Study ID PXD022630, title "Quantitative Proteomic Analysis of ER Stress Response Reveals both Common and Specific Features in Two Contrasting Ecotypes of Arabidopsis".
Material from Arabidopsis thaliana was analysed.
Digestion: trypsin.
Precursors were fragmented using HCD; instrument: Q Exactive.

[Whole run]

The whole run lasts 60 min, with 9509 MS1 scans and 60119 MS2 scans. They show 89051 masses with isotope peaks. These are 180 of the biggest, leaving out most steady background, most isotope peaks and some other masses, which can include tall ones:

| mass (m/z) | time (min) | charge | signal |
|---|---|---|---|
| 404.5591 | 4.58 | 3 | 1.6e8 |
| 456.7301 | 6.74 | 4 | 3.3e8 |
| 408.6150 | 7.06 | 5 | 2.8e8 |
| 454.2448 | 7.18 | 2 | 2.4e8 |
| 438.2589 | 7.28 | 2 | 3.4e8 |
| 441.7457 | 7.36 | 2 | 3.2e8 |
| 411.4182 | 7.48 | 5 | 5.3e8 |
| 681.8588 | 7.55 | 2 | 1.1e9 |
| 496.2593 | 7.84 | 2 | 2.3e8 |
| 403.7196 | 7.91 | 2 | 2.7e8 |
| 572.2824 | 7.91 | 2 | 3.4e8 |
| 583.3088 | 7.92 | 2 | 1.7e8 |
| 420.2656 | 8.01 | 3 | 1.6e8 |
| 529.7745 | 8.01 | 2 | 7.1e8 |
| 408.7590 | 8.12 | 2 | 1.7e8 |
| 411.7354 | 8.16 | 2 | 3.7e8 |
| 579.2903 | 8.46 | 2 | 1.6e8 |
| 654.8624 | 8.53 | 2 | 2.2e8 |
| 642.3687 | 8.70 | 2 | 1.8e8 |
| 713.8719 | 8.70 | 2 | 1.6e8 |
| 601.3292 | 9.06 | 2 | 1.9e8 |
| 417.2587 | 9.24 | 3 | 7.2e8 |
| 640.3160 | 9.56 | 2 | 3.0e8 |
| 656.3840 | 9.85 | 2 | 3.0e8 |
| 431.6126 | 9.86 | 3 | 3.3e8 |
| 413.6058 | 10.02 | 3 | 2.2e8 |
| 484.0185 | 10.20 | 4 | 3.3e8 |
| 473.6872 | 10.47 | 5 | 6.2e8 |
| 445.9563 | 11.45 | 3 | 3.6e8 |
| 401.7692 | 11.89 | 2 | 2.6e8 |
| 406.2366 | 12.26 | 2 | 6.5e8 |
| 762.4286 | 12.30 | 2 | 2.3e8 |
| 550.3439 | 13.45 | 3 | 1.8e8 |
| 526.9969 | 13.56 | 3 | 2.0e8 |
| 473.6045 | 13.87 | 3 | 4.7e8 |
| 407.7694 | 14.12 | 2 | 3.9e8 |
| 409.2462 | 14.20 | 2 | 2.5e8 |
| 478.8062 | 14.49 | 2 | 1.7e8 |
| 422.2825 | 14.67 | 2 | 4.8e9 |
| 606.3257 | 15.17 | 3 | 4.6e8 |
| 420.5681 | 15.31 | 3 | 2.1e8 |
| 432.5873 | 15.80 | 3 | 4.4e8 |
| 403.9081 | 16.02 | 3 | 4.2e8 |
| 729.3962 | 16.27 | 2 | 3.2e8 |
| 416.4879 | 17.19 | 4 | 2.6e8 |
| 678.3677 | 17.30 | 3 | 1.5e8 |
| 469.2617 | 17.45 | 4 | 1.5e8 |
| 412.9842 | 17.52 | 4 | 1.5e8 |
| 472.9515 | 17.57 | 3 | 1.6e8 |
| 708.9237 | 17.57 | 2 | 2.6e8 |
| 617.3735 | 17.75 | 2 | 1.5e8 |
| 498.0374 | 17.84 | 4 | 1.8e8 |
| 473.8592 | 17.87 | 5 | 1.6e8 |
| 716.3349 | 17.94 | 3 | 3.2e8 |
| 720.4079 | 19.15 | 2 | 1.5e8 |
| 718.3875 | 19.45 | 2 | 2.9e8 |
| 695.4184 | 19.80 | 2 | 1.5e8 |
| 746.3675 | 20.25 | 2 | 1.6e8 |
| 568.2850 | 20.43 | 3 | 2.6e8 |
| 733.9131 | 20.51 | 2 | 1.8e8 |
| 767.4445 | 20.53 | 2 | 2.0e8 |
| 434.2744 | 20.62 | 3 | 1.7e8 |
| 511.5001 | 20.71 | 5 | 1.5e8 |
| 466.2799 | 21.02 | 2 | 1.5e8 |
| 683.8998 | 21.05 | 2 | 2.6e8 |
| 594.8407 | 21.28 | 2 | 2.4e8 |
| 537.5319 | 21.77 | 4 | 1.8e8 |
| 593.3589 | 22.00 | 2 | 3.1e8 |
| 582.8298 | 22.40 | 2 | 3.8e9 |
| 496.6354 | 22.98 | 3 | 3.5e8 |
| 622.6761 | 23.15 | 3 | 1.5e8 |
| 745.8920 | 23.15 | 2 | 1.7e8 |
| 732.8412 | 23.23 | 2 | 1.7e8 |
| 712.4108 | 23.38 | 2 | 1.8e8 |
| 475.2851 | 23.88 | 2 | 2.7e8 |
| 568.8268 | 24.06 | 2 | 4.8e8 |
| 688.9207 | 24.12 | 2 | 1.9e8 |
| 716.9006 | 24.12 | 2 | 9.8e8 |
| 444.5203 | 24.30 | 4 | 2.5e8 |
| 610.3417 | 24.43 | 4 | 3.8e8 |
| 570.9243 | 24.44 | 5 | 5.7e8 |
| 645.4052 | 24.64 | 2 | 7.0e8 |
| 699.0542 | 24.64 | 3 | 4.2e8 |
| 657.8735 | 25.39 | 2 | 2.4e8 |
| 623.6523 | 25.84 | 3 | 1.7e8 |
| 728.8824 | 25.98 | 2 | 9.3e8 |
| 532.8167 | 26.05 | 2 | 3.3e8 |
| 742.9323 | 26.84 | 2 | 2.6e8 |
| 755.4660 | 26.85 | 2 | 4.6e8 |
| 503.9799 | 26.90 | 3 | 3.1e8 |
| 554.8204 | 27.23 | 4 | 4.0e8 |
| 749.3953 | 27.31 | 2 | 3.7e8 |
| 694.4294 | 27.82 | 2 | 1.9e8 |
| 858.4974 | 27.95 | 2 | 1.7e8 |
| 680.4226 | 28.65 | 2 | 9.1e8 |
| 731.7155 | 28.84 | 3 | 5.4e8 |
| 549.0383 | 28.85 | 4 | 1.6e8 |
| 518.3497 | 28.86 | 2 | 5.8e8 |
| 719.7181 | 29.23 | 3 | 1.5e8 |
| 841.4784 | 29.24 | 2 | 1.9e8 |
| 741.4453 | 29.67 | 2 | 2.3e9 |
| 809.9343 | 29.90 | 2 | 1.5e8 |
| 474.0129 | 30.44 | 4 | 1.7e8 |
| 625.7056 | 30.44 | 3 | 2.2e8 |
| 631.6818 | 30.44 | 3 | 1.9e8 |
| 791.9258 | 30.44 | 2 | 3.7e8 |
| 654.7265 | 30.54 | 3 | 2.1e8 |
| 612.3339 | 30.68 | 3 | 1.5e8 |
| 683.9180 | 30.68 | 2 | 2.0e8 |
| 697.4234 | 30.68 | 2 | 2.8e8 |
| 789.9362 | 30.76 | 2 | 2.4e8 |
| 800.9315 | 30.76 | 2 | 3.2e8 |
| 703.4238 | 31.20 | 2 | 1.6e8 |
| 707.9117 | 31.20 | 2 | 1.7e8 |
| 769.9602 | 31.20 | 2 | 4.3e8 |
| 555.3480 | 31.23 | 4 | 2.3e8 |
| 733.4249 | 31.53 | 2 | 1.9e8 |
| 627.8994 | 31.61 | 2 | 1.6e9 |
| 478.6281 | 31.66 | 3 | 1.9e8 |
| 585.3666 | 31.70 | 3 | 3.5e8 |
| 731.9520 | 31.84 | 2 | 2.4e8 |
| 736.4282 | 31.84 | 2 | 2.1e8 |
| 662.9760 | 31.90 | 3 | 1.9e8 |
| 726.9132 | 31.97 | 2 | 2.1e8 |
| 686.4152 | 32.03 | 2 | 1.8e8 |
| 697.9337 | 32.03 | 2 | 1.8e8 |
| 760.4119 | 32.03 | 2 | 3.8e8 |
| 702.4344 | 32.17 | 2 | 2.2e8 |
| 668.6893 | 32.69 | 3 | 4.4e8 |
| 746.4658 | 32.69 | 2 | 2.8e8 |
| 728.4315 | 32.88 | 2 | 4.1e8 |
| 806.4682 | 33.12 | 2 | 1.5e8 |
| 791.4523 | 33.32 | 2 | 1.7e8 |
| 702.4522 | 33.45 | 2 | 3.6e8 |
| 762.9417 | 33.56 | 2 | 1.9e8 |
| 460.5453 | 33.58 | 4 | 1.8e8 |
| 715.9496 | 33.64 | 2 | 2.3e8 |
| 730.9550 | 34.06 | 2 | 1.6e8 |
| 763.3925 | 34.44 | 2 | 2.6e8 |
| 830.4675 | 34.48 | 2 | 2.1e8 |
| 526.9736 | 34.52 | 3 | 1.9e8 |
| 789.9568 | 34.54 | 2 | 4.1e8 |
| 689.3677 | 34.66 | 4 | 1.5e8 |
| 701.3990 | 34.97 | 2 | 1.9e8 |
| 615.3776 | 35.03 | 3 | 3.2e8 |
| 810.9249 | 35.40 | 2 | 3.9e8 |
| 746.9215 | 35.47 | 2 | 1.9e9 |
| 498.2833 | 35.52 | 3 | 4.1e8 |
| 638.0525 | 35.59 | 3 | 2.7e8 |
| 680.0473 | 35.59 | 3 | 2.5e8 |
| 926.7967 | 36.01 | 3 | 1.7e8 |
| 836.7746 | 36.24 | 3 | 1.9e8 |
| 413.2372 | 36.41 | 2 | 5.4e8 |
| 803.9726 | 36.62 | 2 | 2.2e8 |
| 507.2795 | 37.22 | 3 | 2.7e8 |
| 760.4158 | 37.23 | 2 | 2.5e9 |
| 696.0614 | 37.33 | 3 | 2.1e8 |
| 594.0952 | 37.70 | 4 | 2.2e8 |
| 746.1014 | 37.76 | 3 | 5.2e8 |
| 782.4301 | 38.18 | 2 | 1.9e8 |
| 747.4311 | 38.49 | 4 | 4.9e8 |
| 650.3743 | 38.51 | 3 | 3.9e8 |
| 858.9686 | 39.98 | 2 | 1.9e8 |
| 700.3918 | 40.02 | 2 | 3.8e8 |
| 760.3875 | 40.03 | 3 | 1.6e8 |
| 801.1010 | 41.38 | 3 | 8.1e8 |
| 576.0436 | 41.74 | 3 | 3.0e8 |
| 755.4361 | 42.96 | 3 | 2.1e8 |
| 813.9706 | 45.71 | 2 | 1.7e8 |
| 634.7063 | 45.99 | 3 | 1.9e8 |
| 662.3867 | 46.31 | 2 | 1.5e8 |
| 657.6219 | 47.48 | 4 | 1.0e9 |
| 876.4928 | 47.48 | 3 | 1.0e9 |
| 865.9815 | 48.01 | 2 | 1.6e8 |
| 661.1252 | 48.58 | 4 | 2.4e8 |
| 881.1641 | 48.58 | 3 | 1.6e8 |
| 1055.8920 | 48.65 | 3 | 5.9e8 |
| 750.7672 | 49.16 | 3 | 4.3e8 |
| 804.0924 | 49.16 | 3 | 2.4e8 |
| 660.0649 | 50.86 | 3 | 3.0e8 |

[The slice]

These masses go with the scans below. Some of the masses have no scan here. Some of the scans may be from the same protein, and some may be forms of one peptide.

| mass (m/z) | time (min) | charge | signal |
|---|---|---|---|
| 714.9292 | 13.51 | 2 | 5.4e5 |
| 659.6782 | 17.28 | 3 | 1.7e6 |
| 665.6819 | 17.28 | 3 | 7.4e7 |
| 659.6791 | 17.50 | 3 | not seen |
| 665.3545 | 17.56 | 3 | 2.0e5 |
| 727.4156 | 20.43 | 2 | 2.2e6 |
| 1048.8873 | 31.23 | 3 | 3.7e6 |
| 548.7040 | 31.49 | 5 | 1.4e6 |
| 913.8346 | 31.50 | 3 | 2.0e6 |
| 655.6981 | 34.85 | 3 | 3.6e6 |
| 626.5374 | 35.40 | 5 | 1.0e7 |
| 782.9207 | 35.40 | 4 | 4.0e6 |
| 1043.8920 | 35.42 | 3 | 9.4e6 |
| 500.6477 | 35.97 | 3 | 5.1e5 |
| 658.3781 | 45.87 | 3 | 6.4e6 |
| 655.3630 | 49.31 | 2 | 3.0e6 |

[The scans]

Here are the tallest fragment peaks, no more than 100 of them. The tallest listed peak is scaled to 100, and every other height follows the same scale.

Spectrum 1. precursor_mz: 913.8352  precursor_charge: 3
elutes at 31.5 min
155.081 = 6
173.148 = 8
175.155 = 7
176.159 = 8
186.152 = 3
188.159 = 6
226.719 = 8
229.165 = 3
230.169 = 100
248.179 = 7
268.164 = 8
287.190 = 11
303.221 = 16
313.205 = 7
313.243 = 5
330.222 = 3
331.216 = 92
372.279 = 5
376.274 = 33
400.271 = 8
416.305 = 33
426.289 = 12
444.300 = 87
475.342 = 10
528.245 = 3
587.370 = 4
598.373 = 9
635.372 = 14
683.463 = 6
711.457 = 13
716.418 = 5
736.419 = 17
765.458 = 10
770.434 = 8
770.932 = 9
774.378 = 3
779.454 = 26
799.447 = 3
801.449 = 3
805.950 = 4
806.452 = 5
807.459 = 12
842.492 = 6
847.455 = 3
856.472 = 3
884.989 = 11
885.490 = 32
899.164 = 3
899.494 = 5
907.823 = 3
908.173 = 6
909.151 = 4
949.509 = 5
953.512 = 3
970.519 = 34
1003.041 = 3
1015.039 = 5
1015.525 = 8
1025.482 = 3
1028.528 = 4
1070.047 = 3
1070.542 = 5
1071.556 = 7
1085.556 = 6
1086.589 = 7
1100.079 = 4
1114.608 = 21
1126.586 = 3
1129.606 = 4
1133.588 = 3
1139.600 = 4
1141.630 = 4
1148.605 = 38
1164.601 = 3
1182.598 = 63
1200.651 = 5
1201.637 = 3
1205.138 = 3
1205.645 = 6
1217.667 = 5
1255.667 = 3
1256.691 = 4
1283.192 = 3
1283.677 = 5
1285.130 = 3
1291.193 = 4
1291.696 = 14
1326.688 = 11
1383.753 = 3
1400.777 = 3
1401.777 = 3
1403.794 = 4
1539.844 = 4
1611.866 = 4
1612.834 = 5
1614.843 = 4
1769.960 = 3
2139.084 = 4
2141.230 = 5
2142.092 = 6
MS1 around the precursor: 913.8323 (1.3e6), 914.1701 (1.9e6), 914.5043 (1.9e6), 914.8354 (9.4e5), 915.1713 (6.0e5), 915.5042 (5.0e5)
Proposed sequence: (tmt)-TIPGLMEGTAK(tmt)PDYATC(cam)VK(tmt)
Reliability: firm
Assigned peaks:
internal PG: 155.08
intact tag: 230.17
internal IPG: 268.16
a1: 303.22
b1: 331.22
y1: 376.27
a2: 416.31
b2-H2O: 426.29
b2: 444.30
y2: 475.34
internal PGLME: 528.25
internal GTAK(tmt): 587.37
b4: 598.37
y3: 635.37
a5: 683.46
b5: 711.46
y4: 736.42
y9++: 770.43
b11-NH3++: 770.93
b11++: 779.45
y10++: 805.95
y10++ 13C: 806.45
y5: 807.46
b6: 842.49
y11-H2O++: 847.46
y11++: 856.47
y12++: 884.99
b13++: 885.49
precursor-H2O+++: 907.82
precursor-NH3+++: 908.17
y13++: 949.51
b7-H2O: 953.51
y6: 970.52
y14++: 1015.04
y14++ 13C: 1015.53
y15++: 1071.56
y7: 1085.56
y16++: 1100.08
b9: 1129.61
y17-H2O++: 1139.60
y17++: 1148.61
y8-H2O: 1164.60
y8: 1182.60
b10: 1200.65
b10 13C: 1201.64
y18++: 1205.14
y18++ 13C: 1205.65
y9: 1539.84
b13: 1769.96
y15: 2142.09

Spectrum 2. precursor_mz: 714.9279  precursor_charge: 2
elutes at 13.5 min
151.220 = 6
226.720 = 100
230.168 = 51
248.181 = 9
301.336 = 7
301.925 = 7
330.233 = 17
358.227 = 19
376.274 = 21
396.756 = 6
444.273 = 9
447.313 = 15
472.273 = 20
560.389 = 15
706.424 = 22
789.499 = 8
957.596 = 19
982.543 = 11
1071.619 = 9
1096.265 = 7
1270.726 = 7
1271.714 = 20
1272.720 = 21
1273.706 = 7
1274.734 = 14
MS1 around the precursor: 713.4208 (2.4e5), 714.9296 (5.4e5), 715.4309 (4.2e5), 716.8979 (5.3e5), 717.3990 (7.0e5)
Proposed sequence: (tmt)-QNPATQLAK(tmt)
Reliability: firm
Assigned peaks:
intact tag: 230.17
a1: 330.23
b1: 358.23
y1: 376.27
a2: 444.27
y2: 447.31
b2: 472.27
y3: 560.39
precursor-NH3++: 706.42
y5: 789.50
y7: 957.60
b7: 982.54
y8: 1071.62

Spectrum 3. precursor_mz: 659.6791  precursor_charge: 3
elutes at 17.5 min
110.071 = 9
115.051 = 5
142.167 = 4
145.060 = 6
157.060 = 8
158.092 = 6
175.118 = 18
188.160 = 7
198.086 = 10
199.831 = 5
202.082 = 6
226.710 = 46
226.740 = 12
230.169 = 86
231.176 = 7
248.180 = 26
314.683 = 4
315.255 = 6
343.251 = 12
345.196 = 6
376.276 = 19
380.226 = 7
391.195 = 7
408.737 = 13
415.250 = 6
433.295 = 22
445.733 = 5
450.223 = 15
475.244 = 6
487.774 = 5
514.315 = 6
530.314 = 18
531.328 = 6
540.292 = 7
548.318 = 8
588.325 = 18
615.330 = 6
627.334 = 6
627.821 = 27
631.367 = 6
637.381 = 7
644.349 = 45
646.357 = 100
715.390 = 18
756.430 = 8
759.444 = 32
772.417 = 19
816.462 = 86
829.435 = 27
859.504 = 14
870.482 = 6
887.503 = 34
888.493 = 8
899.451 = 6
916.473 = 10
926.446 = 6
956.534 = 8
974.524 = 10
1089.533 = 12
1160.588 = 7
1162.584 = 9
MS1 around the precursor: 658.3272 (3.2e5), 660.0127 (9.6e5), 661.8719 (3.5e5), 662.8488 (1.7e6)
Proposed sequence: (tmt)-LTSDLGASSSGGANN(-nh3)GK(tmt)
Reliability: tentative
Runners-up: (tmt)-LTSDLGASSSGGAN(-nh3)NGK(tmt) [speculative]
The fragments leave the site open.
Assigned peaks under the best match:
internal GG: 115.05
internal SG: 145.06
internal SGG: 202.08
intact tag: 230.17
intact tag 13C: 231.18
a1: 315.26
b1: 343.25
y1: 376.28
y2: 433.30
y8-NH3++: 450.22
y3: 530.31
b3: 531.33
y4-NH3: 627.33
y4: 644.35
b4: 646.36
y5: 715.39
b5: 759.44
y6: 772.42
b6: 816.46
y7: 829.44
a7: 859.50
b7: 887.50
b7 13C: 888.49
y8-NH3: 899.45
y8: 916.47
b8-H2O: 956.53
b8: 974.52

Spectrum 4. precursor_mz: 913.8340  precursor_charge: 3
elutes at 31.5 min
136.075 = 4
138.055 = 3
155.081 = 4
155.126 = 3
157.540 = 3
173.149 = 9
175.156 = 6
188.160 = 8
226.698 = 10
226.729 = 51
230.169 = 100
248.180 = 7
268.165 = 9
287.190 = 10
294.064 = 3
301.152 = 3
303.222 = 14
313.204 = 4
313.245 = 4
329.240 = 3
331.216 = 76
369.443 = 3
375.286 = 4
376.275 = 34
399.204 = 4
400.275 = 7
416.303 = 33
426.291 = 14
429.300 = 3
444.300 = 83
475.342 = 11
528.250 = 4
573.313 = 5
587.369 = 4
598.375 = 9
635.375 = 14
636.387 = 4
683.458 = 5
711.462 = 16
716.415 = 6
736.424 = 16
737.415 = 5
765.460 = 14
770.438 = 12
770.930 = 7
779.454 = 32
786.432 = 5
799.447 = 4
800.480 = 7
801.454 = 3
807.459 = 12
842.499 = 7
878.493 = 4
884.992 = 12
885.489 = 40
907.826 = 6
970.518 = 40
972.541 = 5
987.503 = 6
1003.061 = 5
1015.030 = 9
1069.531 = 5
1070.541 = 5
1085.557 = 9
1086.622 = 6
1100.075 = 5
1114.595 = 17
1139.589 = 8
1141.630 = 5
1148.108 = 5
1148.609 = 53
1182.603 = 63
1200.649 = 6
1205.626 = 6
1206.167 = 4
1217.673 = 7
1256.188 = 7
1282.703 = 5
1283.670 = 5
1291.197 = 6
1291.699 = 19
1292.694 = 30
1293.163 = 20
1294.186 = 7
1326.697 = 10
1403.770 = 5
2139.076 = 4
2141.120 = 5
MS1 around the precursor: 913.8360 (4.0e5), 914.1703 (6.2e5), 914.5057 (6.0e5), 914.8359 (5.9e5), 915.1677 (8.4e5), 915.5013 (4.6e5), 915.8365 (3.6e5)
Same precursor as scan 1 and at about the same time. Shared peaks include that scan's y6, y7, y8, y9++, y12++, y14++, y16++ and y17++.
Proposed sequence: (tmt)-TIPGLMEGTAK(tmt)PDYATC(cam)VK(tmt)
Reliability: firm
Assigned peaks:
imm. Y: 136.08
internal PG: 155.08
intact tag: 230.17
internal IPG: 268.17
a1: 303.22
b1: 331.22
y1: 376.28
internal PGLM: 399.20
a2: 416.30
b2-H2O: 426.29
internal AK(tmt): 429.30
b2: 444.30
y2: 475.34
internal PGLME: 528.25
internal GTAK(tmt): 587.37
b4: 598.38
y3: 635.38
y3 13C: 636.39
a5: 683.46
b5: 711.46
y4: 736.42
y4 13C: 737.42
y9++: 770.44
b11-NH3++: 770.93
b11++: 779.45
y5: 807.46
b6: 842.50
y12++: 884.99
b13++: 885.49
precursor-H2O+++: 907.83
y6: 970.52
y14++: 1015.03
y7: 1085.56
y16++: 1100.08
y17-H2O++: 1139.59
y17++: 1148.61
y8: 1182.60
b10: 1200.65

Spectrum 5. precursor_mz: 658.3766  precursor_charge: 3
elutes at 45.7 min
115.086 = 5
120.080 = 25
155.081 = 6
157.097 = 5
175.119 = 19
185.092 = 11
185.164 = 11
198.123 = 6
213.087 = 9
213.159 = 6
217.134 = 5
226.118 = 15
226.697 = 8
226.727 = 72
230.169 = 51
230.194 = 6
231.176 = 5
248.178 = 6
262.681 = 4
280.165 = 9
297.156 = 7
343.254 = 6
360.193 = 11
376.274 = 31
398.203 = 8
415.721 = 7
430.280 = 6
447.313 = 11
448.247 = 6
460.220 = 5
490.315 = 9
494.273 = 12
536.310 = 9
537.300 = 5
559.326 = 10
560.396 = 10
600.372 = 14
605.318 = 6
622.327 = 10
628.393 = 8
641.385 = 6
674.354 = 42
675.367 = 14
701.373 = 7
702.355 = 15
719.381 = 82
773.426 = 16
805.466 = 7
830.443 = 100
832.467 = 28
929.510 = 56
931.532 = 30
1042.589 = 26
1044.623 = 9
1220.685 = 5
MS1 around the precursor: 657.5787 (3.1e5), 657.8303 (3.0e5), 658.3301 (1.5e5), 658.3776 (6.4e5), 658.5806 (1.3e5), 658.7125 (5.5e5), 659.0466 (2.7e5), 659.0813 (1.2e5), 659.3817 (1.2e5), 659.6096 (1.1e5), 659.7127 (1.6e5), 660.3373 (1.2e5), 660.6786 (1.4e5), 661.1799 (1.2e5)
Proposed sequence: (tmt)-SLEDVGVLVIPQATFR
Reliability: firm
Assigned peaks:
imm. F: 120.08
internal VG: 157.10
y1: 175.12
internal VL-CO: 185.16
internal PQ-CO: 198.12
internal VL: 213.16
internal PQ: 226.12
intact tag: 230.17
intact tag 13C: 231.18
internal PQA: 297.16
y6++: 360.19
internal PQAT: 398.20
b2: 430.28
y4: 494.27
b3: 559.33
y5: 622.33
y12-H2O++: 641.39
b4: 674.35
b4 13C: 675.37
y6-H2O: 701.37
y6-NH3: 702.36
y6: 719.38
b5: 773.43
b6: 830.44
y7: 832.47
b7: 929.51
y8: 931.53
b8: 1042.59
y9: 1044.62

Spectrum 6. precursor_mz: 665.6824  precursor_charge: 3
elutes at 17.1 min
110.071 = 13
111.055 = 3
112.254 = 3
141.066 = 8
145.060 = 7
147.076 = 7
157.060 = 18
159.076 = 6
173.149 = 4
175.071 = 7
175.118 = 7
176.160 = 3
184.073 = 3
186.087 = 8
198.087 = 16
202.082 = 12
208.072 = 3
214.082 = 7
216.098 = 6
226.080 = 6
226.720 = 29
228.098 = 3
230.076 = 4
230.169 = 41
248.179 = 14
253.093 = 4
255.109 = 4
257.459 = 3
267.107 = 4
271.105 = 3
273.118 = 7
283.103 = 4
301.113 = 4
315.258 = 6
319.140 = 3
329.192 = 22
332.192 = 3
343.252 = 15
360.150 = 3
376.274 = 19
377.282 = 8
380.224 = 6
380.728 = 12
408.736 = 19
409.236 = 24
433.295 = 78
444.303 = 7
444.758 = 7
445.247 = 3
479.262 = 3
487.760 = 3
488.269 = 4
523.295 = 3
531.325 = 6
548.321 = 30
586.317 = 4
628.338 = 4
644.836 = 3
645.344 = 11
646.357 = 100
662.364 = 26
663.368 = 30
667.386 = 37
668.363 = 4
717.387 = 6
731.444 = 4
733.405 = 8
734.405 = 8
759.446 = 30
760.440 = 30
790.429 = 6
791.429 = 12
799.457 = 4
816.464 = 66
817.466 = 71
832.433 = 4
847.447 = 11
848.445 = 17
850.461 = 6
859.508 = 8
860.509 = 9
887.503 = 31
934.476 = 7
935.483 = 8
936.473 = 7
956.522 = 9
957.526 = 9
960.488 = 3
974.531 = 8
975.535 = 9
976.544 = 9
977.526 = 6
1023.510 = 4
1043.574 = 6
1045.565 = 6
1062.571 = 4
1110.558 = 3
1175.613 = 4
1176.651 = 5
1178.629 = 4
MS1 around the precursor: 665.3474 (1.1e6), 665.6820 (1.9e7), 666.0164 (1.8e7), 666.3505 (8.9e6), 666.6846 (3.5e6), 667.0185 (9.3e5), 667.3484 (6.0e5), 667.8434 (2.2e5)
Proposed sequence: (tmt)-LTSDLGASSSGGANN(deam)GK(tmt)
Reliability: firm
Assigned peaks:
internal SGG-H2O: 184.07
internal GGA: 186.09
internal GAS-H2O: 198.09
internal SGG: 202.08
internal GAS: 216.10
intact tag: 230.17
internal SGGA: 273.12
internal ANN(deam): 301.11
a1: 315.26
b1: 343.25
y1: 376.27
y1 13C: 377.28
y2: 433.30
b2: 444.30
b3: 531.33
y3: 548.32
b4-H2O: 628.34
y4-NH3: 645.34
b4: 646.36
y4: 662.36
a5: 731.44
y5: 733.41
b5: 759.45
y6: 790.43
b6: 816.46
y7: 847.45
a7: 859.51
b7: 887.50
y8: 934.48
y8 13C: 935.48
y8 13C2: 936.47
b8-H2O: 956.52
b8-H2O 13C: 957.53
b8: 974.53
b8 13C: 975.54
b8 13C2: 976.54

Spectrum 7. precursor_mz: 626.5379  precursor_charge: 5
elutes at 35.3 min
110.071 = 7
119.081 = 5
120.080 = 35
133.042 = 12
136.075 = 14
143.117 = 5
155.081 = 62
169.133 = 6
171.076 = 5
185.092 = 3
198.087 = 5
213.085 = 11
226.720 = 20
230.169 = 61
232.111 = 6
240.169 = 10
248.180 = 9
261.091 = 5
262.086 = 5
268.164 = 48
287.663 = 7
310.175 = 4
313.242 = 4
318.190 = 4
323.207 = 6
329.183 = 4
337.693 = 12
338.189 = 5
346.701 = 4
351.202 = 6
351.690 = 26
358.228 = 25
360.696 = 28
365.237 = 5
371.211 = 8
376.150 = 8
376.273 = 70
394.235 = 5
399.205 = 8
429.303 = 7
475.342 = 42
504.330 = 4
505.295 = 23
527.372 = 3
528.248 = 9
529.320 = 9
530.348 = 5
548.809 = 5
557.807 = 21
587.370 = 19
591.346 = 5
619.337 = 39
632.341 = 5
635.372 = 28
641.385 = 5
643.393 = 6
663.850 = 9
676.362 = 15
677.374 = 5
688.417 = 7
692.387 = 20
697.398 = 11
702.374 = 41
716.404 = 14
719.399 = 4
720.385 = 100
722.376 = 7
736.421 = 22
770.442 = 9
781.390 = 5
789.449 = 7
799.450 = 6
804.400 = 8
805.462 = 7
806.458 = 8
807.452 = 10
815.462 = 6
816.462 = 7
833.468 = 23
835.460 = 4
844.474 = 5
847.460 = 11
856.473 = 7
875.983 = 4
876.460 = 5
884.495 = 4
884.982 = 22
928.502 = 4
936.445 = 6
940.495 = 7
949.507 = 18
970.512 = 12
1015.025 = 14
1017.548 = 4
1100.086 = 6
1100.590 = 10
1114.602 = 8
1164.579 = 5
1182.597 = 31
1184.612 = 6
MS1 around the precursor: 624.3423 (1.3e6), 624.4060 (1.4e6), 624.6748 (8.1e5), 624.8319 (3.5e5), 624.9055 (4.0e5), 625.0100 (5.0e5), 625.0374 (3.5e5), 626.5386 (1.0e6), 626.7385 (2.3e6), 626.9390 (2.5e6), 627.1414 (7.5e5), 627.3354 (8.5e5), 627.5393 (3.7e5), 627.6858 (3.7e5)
Compared with scan 1, the neutral mass is about 389.17 Da heavier. Shared peaks include scan 1's y5, y6, y8, y11++, y12++, y13++, y14++ and y16++. Moved by the same mass: that scan's b1 to 720.39 (b4 here), b2 to 833.47 (b5 here).
Proposed sequence: (tmt)-QFNTIPGLMEGTAK(tmt)PDYATC(cam)VK(tmt)
Reliability: firm
Assigned peaks:
imm. F: 120.08
imm. C(cam): 133.04
imm. Y: 136.08
internal PG: 155.08
internal PD-CO: 185.09
internal PD: 213.09
intact tag: 230.17
internal ME: 261.09
internal TC(cam): 262.09
internal IPG: 268.16
y3++: 318.19
internal NTI: 329.18
b1: 358.23
internal PDY: 376.15
y1: 376.27
internal PGLM: 399.21
internal AK(tmt): 429.30
y2: 475.34
b2: 505.30
internal PGLME: 528.25
internal TAK(tmt): 530.35
internal GTAK(tmt): 587.37
a3: 591.35
b3: 619.34
y3: 635.37
internal AK(tmt)PD: 641.39
a4: 692.39
b4-H2O: 702.37
y4-NH3: 719.40
b4: 720.39
y4: 736.42
y5-H2O: 789.45
y5: 807.45
b5-H2O: 815.46
b5: 833.47
y11-H2O++: 847.46
y11++: 856.47
y12-H2O++: 875.98
y12++: 884.98
y13-H2O++: 940.50
y13++: 949.51
y6: 970.51
y14++: 1015.03
y16++: 1100.09
y16++ 13C: 1100.59
y8-H2O: 1164.58
y8: 1182.60

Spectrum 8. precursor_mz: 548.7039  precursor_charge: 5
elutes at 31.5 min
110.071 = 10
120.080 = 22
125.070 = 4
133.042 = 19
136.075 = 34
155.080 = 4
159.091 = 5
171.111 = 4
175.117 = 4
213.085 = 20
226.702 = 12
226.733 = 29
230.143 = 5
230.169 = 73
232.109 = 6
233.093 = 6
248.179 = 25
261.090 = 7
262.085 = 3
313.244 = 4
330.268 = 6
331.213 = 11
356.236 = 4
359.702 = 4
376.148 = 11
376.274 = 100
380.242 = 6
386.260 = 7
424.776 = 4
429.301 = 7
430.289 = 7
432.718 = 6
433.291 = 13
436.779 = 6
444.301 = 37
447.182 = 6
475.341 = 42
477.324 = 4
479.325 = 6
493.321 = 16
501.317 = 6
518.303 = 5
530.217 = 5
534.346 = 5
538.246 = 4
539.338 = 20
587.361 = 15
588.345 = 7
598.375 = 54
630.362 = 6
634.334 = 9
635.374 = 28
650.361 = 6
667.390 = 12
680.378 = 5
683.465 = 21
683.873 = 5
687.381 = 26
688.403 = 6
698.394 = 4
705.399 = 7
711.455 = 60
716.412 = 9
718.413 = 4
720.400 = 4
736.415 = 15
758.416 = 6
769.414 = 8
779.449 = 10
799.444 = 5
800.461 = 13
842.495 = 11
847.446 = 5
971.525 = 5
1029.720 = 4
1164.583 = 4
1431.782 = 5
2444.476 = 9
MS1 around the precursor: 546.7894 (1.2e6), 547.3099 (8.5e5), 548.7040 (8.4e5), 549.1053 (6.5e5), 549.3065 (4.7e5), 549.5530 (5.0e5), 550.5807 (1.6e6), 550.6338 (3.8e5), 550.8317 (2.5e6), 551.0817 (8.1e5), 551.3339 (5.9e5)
The same neutral mass as scan 1, at another charge and at about the same time. The peaks in common include scan 1's b4, b5, b6, b11++, y1, y2, y3 and y4.
Proposed sequence: (tmt)-TIPGLMEGTAK(tmt)PDYATC(cam)VK(tmt)
Reliability: firm
Assigned peaks:
imm. C(cam): 133.04
imm. Y: 136.08
internal PG: 155.08
internal GL: 171.11
internal PD: 213.09
intact tag: 230.17
internal ME-CO: 233.09
internal ME: 261.09
internal TC(cam): 262.09
b1: 331.21
y4-H2O++: 359.70
internal PDY: 376.15
y1: 376.27
internal AK(tmt): 429.30
b2: 444.30
internal PDYA: 447.18
y2: 475.34
internal GTAK(tmt): 587.36
b4: 598.38
y3: 635.37
a5: 683.47
b5: 711.46
y4-H2O: 718.41
y4: 736.42
b11++: 779.45
b6: 842.50
y11-H2O++: 847.45
b7: 971.53
y8-H2O: 1164.58

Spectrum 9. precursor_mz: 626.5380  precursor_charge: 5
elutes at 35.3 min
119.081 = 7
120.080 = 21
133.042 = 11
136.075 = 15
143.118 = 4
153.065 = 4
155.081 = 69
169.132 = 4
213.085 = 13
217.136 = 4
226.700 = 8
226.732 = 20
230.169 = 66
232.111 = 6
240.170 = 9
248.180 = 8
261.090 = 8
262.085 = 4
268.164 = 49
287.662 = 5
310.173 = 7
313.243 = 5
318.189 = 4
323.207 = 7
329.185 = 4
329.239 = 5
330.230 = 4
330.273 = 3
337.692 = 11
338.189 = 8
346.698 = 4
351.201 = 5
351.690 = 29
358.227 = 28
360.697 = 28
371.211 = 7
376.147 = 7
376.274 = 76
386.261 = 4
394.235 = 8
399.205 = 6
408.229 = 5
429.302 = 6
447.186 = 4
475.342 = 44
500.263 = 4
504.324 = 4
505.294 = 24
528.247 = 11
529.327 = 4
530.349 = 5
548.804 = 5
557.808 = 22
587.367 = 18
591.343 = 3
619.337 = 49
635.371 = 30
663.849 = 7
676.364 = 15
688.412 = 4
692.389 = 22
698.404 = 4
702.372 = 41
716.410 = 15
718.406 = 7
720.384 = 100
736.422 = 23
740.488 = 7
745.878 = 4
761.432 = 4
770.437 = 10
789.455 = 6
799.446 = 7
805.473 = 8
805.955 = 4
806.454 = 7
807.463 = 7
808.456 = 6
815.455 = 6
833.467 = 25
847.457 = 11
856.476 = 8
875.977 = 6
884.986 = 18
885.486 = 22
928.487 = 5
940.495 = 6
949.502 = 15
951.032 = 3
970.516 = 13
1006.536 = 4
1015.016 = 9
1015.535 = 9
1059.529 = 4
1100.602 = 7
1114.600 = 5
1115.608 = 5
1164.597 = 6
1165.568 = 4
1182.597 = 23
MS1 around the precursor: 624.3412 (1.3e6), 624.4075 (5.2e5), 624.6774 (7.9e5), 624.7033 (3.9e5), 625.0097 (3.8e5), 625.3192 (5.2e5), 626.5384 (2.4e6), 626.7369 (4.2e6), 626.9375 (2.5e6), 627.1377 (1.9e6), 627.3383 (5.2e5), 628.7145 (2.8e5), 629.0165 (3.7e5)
The same precursor as scan 7 and at about the same time. Shared peaks include that scan's y4, y5, y6, y8, y11++, y12++, y13++ and y14++.
Proposed sequence: (tmt)-QFNTIPGLMEGTAK(tmt)PDYATC(cam)VK(tmt)
Reliability: firm
Assigned peaks:
imm. F: 120.08
imm. C(cam): 133.04
imm. Y: 136.08
internal PG: 155.08
internal PD: 213.09
intact tag: 230.17
internal ME: 261.09
internal TC(cam): 262.09
internal IPG: 268.16
y3++: 318.19
internal NTI: 329.19
a1: 330.23
b1: 358.23
internal PDY: 376.15
y1: 376.27
internal PGLM: 399.21
internal AK(tmt): 429.30
internal PDYA: 447.19
y2: 475.34
b2: 505.29
internal PGLME: 528.25
internal TAK(tmt): 530.35
internal GTAK(tmt): 587.37
a3: 591.34
b3: 619.34
y3: 635.37
a4: 692.39
b4-H2O: 702.37
y4-H2O: 718.41
b4: 720.38
y4: 736.42
y9-H2O++: 761.43
y9++: 770.44
y5-H2O: 789.46
a5: 805.47
y10++: 805.96
y10++ 13C: 806.45
y5: 807.46
y5 13C: 808.46
b5-H2O: 815.46
b5: 833.47
y11-H2O++: 847.46
y11++: 856.48
y12-H2O++: 875.98
y12++: 884.99
y12++ 13C: 885.49
y13-H2O++: 940.50
y13++: 949.50
y6: 970.52
y14++: 1015.02
y8-H2O: 1164.60
y8-NH3: 1165.57
y8: 1182.60

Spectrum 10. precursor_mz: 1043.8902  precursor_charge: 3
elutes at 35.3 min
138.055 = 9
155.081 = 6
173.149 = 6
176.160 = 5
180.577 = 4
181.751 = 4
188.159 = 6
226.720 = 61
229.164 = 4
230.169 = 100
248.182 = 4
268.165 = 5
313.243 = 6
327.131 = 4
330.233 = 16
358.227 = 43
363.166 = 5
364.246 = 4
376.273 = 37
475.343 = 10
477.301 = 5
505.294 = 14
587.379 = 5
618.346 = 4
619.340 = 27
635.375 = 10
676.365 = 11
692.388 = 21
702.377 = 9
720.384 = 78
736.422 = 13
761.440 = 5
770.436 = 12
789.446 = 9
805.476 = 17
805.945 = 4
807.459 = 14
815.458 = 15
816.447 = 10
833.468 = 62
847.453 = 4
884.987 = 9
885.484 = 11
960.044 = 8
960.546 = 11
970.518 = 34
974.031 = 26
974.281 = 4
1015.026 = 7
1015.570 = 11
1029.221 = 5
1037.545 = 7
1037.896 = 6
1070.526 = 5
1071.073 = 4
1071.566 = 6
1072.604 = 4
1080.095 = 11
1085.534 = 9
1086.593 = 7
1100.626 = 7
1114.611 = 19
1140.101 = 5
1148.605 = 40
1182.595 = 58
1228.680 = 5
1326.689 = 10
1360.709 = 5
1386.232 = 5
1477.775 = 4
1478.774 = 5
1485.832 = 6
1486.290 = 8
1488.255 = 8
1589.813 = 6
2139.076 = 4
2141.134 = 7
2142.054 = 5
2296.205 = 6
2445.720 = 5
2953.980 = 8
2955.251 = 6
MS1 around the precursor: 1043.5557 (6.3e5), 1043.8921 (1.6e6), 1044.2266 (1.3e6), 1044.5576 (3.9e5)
Proposed sequence: (tmt)-QFNTIPGLMEGTAK(tmt)PDYATC(cam)VK(tmt) as its M+1 isotope
Reliability: firm
Assigned peaks:
internal PG: 155.08
intact tag: 230.17
internal IPG: 268.17
a1: 330.23
b1: 358.23
internal FNT: 363.17
y1: 376.27
y2: 475.34
a2: 477.30
b2: 505.29
y3-NH3: 618.35
b3: 619.34
y3: 635.38
a4: 692.39
b4-H2O: 702.38
b4: 720.38
y4: 736.42
y9++: 770.44
y5-H2O: 789.45
a5: 805.48
y10++: 805.95
y5: 807.46
b5-H2O: 815.46
b5-NH3: 816.45
b5: 833.47
y12++: 884.99
y12++ 13C: 885.48
y6: 970.52
b14++: 974.03
y14++: 1015.03
precursor-H2O+++: 1037.55
precursor-NH3+++: 1037.90
b16-H2O++: 1071.07
y15++: 1071.57
b16++: 1080.10
y7: 1085.53
b8: 1100.63
y17-NH3++: 1140.10
y17++: 1148.61
y8: 1182.60
b10: 1360.71
y21++: 1386.23
b13: 1589.81
b16-H2O: 2141.13
y17: 2296.21

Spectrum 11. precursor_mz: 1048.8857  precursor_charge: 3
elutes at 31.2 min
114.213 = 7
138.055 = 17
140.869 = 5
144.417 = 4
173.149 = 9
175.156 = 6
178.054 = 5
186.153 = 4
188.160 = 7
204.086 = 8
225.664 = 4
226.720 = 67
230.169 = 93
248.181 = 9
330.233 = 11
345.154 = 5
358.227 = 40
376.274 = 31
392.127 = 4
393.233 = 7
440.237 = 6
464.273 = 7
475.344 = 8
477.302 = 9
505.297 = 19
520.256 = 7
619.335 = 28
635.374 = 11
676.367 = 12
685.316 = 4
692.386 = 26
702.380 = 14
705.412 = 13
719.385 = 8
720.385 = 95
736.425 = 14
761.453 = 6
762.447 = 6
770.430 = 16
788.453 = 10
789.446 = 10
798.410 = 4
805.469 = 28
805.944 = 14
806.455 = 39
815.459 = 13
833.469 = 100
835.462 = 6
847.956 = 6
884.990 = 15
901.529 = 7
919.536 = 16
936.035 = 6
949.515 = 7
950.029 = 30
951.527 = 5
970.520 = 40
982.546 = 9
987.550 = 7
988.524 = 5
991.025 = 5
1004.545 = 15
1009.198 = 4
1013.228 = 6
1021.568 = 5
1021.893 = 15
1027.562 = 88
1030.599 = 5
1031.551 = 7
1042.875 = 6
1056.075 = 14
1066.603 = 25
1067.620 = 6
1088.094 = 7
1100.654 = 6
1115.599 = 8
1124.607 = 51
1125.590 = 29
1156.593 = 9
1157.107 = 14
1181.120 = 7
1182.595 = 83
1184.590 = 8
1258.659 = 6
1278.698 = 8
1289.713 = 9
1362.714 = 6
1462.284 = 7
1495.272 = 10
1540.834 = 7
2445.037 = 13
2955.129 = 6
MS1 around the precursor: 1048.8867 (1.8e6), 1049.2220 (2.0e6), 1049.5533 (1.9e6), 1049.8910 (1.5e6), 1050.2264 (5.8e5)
Compared with scan 9, the neutral mass is about 15.98 Da heavier. The peaks in common include scan 9's y3, y4, y6, y8, y9++, y10++, y12++ and y13++.
Proposed sequence: (tmt)-QFNTIPGLM(ox)EGTAK(tmt)PDYATC(cam)VK(tmt)
Reliability: firm
Assigned peaks:
intact tag: 230.17
a1: 330.23
b1: 358.23
y1: 376.27
y2: 475.34
a2: 477.30
b2: 505.30
b3: 619.34
y3: 635.37
a4: 692.39
b4-H2O: 702.38
y4-NH3: 719.39
b4: 720.39
y4: 736.43
y9++: 770.43
y5-H2O: 789.45
a5: 805.47
y10++: 805.94
b5-H2O: 815.46
b5: 833.47
y11-NH3++: 847.96
y12++: 884.99
y13++: 949.52
y6: 970.52
b7: 987.55
b15-H2O++: 1021.57
precursor-CH4SO+++: 1027.56
precursor-H2O+++: 1042.88
b16++: 1088.09
b8: 1100.65
y17-CH4SO++: 1124.61
y17++: 1156.59
y17++ 13C: 1157.11
y8: 1182.60

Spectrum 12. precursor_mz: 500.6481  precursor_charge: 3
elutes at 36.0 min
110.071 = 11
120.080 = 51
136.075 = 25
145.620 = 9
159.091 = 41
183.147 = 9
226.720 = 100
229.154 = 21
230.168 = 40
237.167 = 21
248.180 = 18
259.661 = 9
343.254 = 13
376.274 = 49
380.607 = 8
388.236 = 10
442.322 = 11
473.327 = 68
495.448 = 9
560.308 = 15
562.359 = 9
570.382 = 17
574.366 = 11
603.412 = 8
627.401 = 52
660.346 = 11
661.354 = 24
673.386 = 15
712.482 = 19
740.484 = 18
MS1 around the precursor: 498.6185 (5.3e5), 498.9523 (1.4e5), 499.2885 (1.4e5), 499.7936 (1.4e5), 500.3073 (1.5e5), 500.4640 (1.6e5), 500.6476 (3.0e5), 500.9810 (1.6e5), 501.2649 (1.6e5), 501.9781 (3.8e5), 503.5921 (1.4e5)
Proposed sequence: (tmt)-LVQGLWTPK(tmt)
Reliability: firm
Assigned peaks:
imm. W: 159.09
intact tag: 230.17
y2++: 237.17
b1: 343.25
y1: 376.27
b2: 442.32
y2: 473.33
b3: 570.38
b4: 627.40
a5: 712.48
b5: 740.48

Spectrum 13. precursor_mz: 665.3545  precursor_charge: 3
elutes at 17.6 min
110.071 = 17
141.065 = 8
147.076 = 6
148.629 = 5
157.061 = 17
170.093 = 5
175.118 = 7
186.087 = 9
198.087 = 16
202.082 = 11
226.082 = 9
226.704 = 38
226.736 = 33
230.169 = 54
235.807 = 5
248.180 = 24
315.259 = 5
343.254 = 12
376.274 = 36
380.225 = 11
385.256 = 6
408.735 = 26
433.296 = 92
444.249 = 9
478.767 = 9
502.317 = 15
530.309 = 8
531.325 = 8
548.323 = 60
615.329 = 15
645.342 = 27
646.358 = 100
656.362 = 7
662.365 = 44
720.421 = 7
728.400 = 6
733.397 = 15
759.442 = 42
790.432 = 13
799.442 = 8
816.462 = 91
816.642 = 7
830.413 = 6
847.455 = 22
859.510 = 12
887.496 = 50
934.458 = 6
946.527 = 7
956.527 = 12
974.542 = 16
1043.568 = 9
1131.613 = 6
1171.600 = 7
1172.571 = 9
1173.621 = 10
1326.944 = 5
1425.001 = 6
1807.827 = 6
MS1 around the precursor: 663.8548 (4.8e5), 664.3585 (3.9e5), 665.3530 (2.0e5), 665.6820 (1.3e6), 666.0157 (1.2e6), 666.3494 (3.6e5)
Against scan 6, the neutral mass is about 0.98 Da lighter. Recurring here: that scan's b1, b4, b5, b6, b7, y1 and y2.
Proposed sequence: (tmt)-LTSDLGASSSGGANNGK(tmt)
Reliability: firm
Assigned peaks:
internal AN: 186.09
internal SGG: 202.08
intact tag: 230.17
a1: 315.26
b1: 343.25
y1: 376.27
y2: 433.30
y3-NH3: 530.31
b4: 646.36
b5: 759.44
b6: 816.46
a7: 859.51
b7: 887.50
b8-H2O: 956.53

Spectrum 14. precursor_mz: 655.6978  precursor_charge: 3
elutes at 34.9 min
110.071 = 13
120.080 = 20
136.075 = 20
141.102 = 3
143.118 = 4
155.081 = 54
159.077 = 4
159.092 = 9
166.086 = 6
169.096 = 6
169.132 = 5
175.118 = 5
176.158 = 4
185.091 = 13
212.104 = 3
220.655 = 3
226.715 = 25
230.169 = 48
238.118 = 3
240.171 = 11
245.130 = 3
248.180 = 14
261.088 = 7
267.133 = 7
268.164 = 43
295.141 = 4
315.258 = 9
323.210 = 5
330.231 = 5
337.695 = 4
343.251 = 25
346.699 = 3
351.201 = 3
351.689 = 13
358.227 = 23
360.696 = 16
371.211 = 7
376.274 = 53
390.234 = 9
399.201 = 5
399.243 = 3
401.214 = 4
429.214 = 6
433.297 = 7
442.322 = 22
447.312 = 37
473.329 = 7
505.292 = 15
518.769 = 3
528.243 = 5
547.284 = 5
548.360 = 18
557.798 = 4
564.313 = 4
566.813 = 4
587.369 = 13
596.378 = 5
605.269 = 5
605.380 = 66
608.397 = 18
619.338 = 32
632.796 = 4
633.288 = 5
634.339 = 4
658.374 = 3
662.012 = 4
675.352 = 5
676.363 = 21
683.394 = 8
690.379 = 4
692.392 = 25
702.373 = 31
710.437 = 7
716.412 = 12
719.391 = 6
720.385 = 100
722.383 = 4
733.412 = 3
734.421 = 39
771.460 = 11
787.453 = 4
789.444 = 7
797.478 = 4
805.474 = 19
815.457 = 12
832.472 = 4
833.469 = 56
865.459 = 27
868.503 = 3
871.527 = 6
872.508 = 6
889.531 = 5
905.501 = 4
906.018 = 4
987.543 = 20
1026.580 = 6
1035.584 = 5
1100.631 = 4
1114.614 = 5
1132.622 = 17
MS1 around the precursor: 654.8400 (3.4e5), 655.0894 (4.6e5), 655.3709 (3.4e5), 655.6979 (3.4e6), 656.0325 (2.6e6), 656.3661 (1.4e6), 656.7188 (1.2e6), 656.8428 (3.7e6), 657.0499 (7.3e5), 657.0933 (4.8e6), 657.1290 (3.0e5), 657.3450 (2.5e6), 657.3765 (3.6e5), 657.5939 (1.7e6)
Relative to scan 7, this peptide measures about 1163.58 Da lighter. The peaks in common include that scan's b1, b2, b3, b4, b5 and y1.
Proposed sequence: (tmt)-QFNTIPGLMEGTAK(tmt)
Reliability: firm
Assigned peaks:
imm. F: 120.08
internal PG: 155.08
internal GT: 159.08
intact tag: 230.17
internal LM: 245.13
internal ME: 261.09
internal IPG: 268.16
a1: 330.23
b1: 358.23
y1: 376.27
internal PGLM: 399.20
y2: 447.31
b2: 505.29
internal PGLME: 528.24
y3: 548.36
y9++: 566.81
y4-H2O: 587.37
y4: 605.38
b3: 619.34
a4: 692.39
b4-H2O: 702.37
y5-H2O: 716.41
b4: 720.39
y12-NH3++: 722.38
y5: 734.42
a5: 805.47
b5-H2O: 815.46
b5: 833.47
y6: 865.46
b7: 987.54
b8: 1100.63
y9-H2O: 1114.61
y9: 1132.62

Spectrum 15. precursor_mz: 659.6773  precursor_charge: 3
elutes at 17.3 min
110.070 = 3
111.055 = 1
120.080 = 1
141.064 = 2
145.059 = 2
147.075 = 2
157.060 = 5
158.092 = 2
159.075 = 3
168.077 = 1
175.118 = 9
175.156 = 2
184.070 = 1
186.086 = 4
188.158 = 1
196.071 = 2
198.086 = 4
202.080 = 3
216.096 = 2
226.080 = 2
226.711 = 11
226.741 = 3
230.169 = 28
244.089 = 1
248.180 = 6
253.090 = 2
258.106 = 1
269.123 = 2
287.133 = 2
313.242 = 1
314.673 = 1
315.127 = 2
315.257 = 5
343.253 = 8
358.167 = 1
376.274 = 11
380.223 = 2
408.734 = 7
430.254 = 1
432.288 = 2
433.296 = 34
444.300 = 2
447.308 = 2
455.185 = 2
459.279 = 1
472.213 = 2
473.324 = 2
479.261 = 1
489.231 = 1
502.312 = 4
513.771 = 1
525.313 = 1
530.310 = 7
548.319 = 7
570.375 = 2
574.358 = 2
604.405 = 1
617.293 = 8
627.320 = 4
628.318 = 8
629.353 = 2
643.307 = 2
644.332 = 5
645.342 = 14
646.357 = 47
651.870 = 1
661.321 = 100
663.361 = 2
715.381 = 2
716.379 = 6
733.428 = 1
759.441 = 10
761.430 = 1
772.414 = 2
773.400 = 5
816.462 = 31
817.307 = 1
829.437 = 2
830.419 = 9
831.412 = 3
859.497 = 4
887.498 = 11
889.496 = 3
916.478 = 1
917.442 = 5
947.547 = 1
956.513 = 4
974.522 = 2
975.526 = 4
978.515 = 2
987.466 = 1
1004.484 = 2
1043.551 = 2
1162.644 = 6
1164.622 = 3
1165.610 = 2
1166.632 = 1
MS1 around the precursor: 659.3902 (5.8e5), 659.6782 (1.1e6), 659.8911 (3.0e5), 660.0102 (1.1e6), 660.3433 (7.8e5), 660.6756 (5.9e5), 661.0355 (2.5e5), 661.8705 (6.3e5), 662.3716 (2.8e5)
Compared with scan 13, this peptide measures about 17.03 Da lighter. Recurring here: scan 13's b1, b4, b5, b6, b7, y1 and y2.
Proposed sequence: (tmt)-LTSDLGASSSGGANN(-nh3)GK(tmt)
Reliability: tentative
Runners-up: (tmt)-LTSDLGASSSGGAN(-nh3)NGK(tmt) [speculative]
The fragments leave the site open.
Assigned peaks under the best match:
internal SGG-H2O: 184.07
internal GGA: 186.09
internal GAS-H2O: 198.09
internal SGG: 202.08
internal GAS: 216.10
intact tag: 230.17
a1: 315.26
b1: 343.25
y1: 376.27
y2: 433.30
b2: 444.30
y3: 530.31
y4-NH3: 627.32
b4: 646.36
b5: 759.44
y6: 772.41
b6: 816.46
y7: 829.44
a7: 859.50
b7: 887.50
b8-H2O: 956.51
b8: 974.52
b9-H2O: 1043.55

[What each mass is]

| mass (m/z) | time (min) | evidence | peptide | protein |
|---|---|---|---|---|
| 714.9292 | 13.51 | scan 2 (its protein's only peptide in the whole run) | (tmt)-QNPATQLAK(tmt) | Uncharacterized protein (A0A654E8H0) (rests on one peptide) |
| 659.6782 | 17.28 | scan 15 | (tmt)-LTSDLGASSSGGANN(-nh3)GK(tmt) (uncertain) | AVP1, if the peptide is right |
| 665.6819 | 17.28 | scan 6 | (tmt)-LTSDLGASSSGGANN(deam)GK(tmt) | AVP1 |
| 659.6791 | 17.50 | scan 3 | (tmt)-LTSDLGASSSGGANN(-nh3)GK(tmt) (uncertain) | AVP1, if the peptide is right |
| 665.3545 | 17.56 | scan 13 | (tmt)-LTSDLGASSSGGANNGK(tmt) | AVP1 |
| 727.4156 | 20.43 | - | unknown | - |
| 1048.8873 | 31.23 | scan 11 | (tmt)-QFNTIPGLM(ox)EGTAK(tmt)PDYATC(cam)VK(tmt) | AVP1 |
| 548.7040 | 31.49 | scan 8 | (tmt)-TIPGLMEGTAK(tmt)PDYATC(cam)VK(tmt) | AVP1 |
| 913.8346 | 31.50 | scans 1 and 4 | (tmt)-TIPGLMEGTAK(tmt)PDYATC(cam)VK(tmt) | AVP1 |
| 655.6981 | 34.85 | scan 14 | (tmt)-QFNTIPGLMEGTAK(tmt) | AVP1 |
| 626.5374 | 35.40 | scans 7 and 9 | (tmt)-QFNTIPGLMEGTAK(tmt)PDYATC(cam)VK(tmt) | AVP1 |
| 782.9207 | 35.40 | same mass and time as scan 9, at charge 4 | (tmt)-QFNTIPGLMEGTAK(tmt)PDYATC(cam)VK(tmt) | AVP1 |
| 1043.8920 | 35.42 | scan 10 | (tmt)-QFNTIPGLMEGTAK(tmt)PDYATC(cam)VK(tmt) as its M+1 isotope | AVP1 |
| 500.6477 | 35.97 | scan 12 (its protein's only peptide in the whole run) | (tmt)-LVQGLWTPK(tmt) | SIN-like family protein (Q9FGZ3) (rests on one peptide) |
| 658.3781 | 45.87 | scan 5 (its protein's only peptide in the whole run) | (tmt)-SLEDVGVLVIPQATFR | THA2 (rests on one peptide) |
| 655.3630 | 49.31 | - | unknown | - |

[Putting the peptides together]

- Scans 1, 4, 6, 7, 8, 9, 10, 11, 13 and 14: 4 peptides of Pyrophosphate-energized vacuolar membrane proton pump 1 (AVP1, P31414). These scans cover residues 39-55 and 615-636 of its 770 residues. Scans 3 and 15 may belong here too.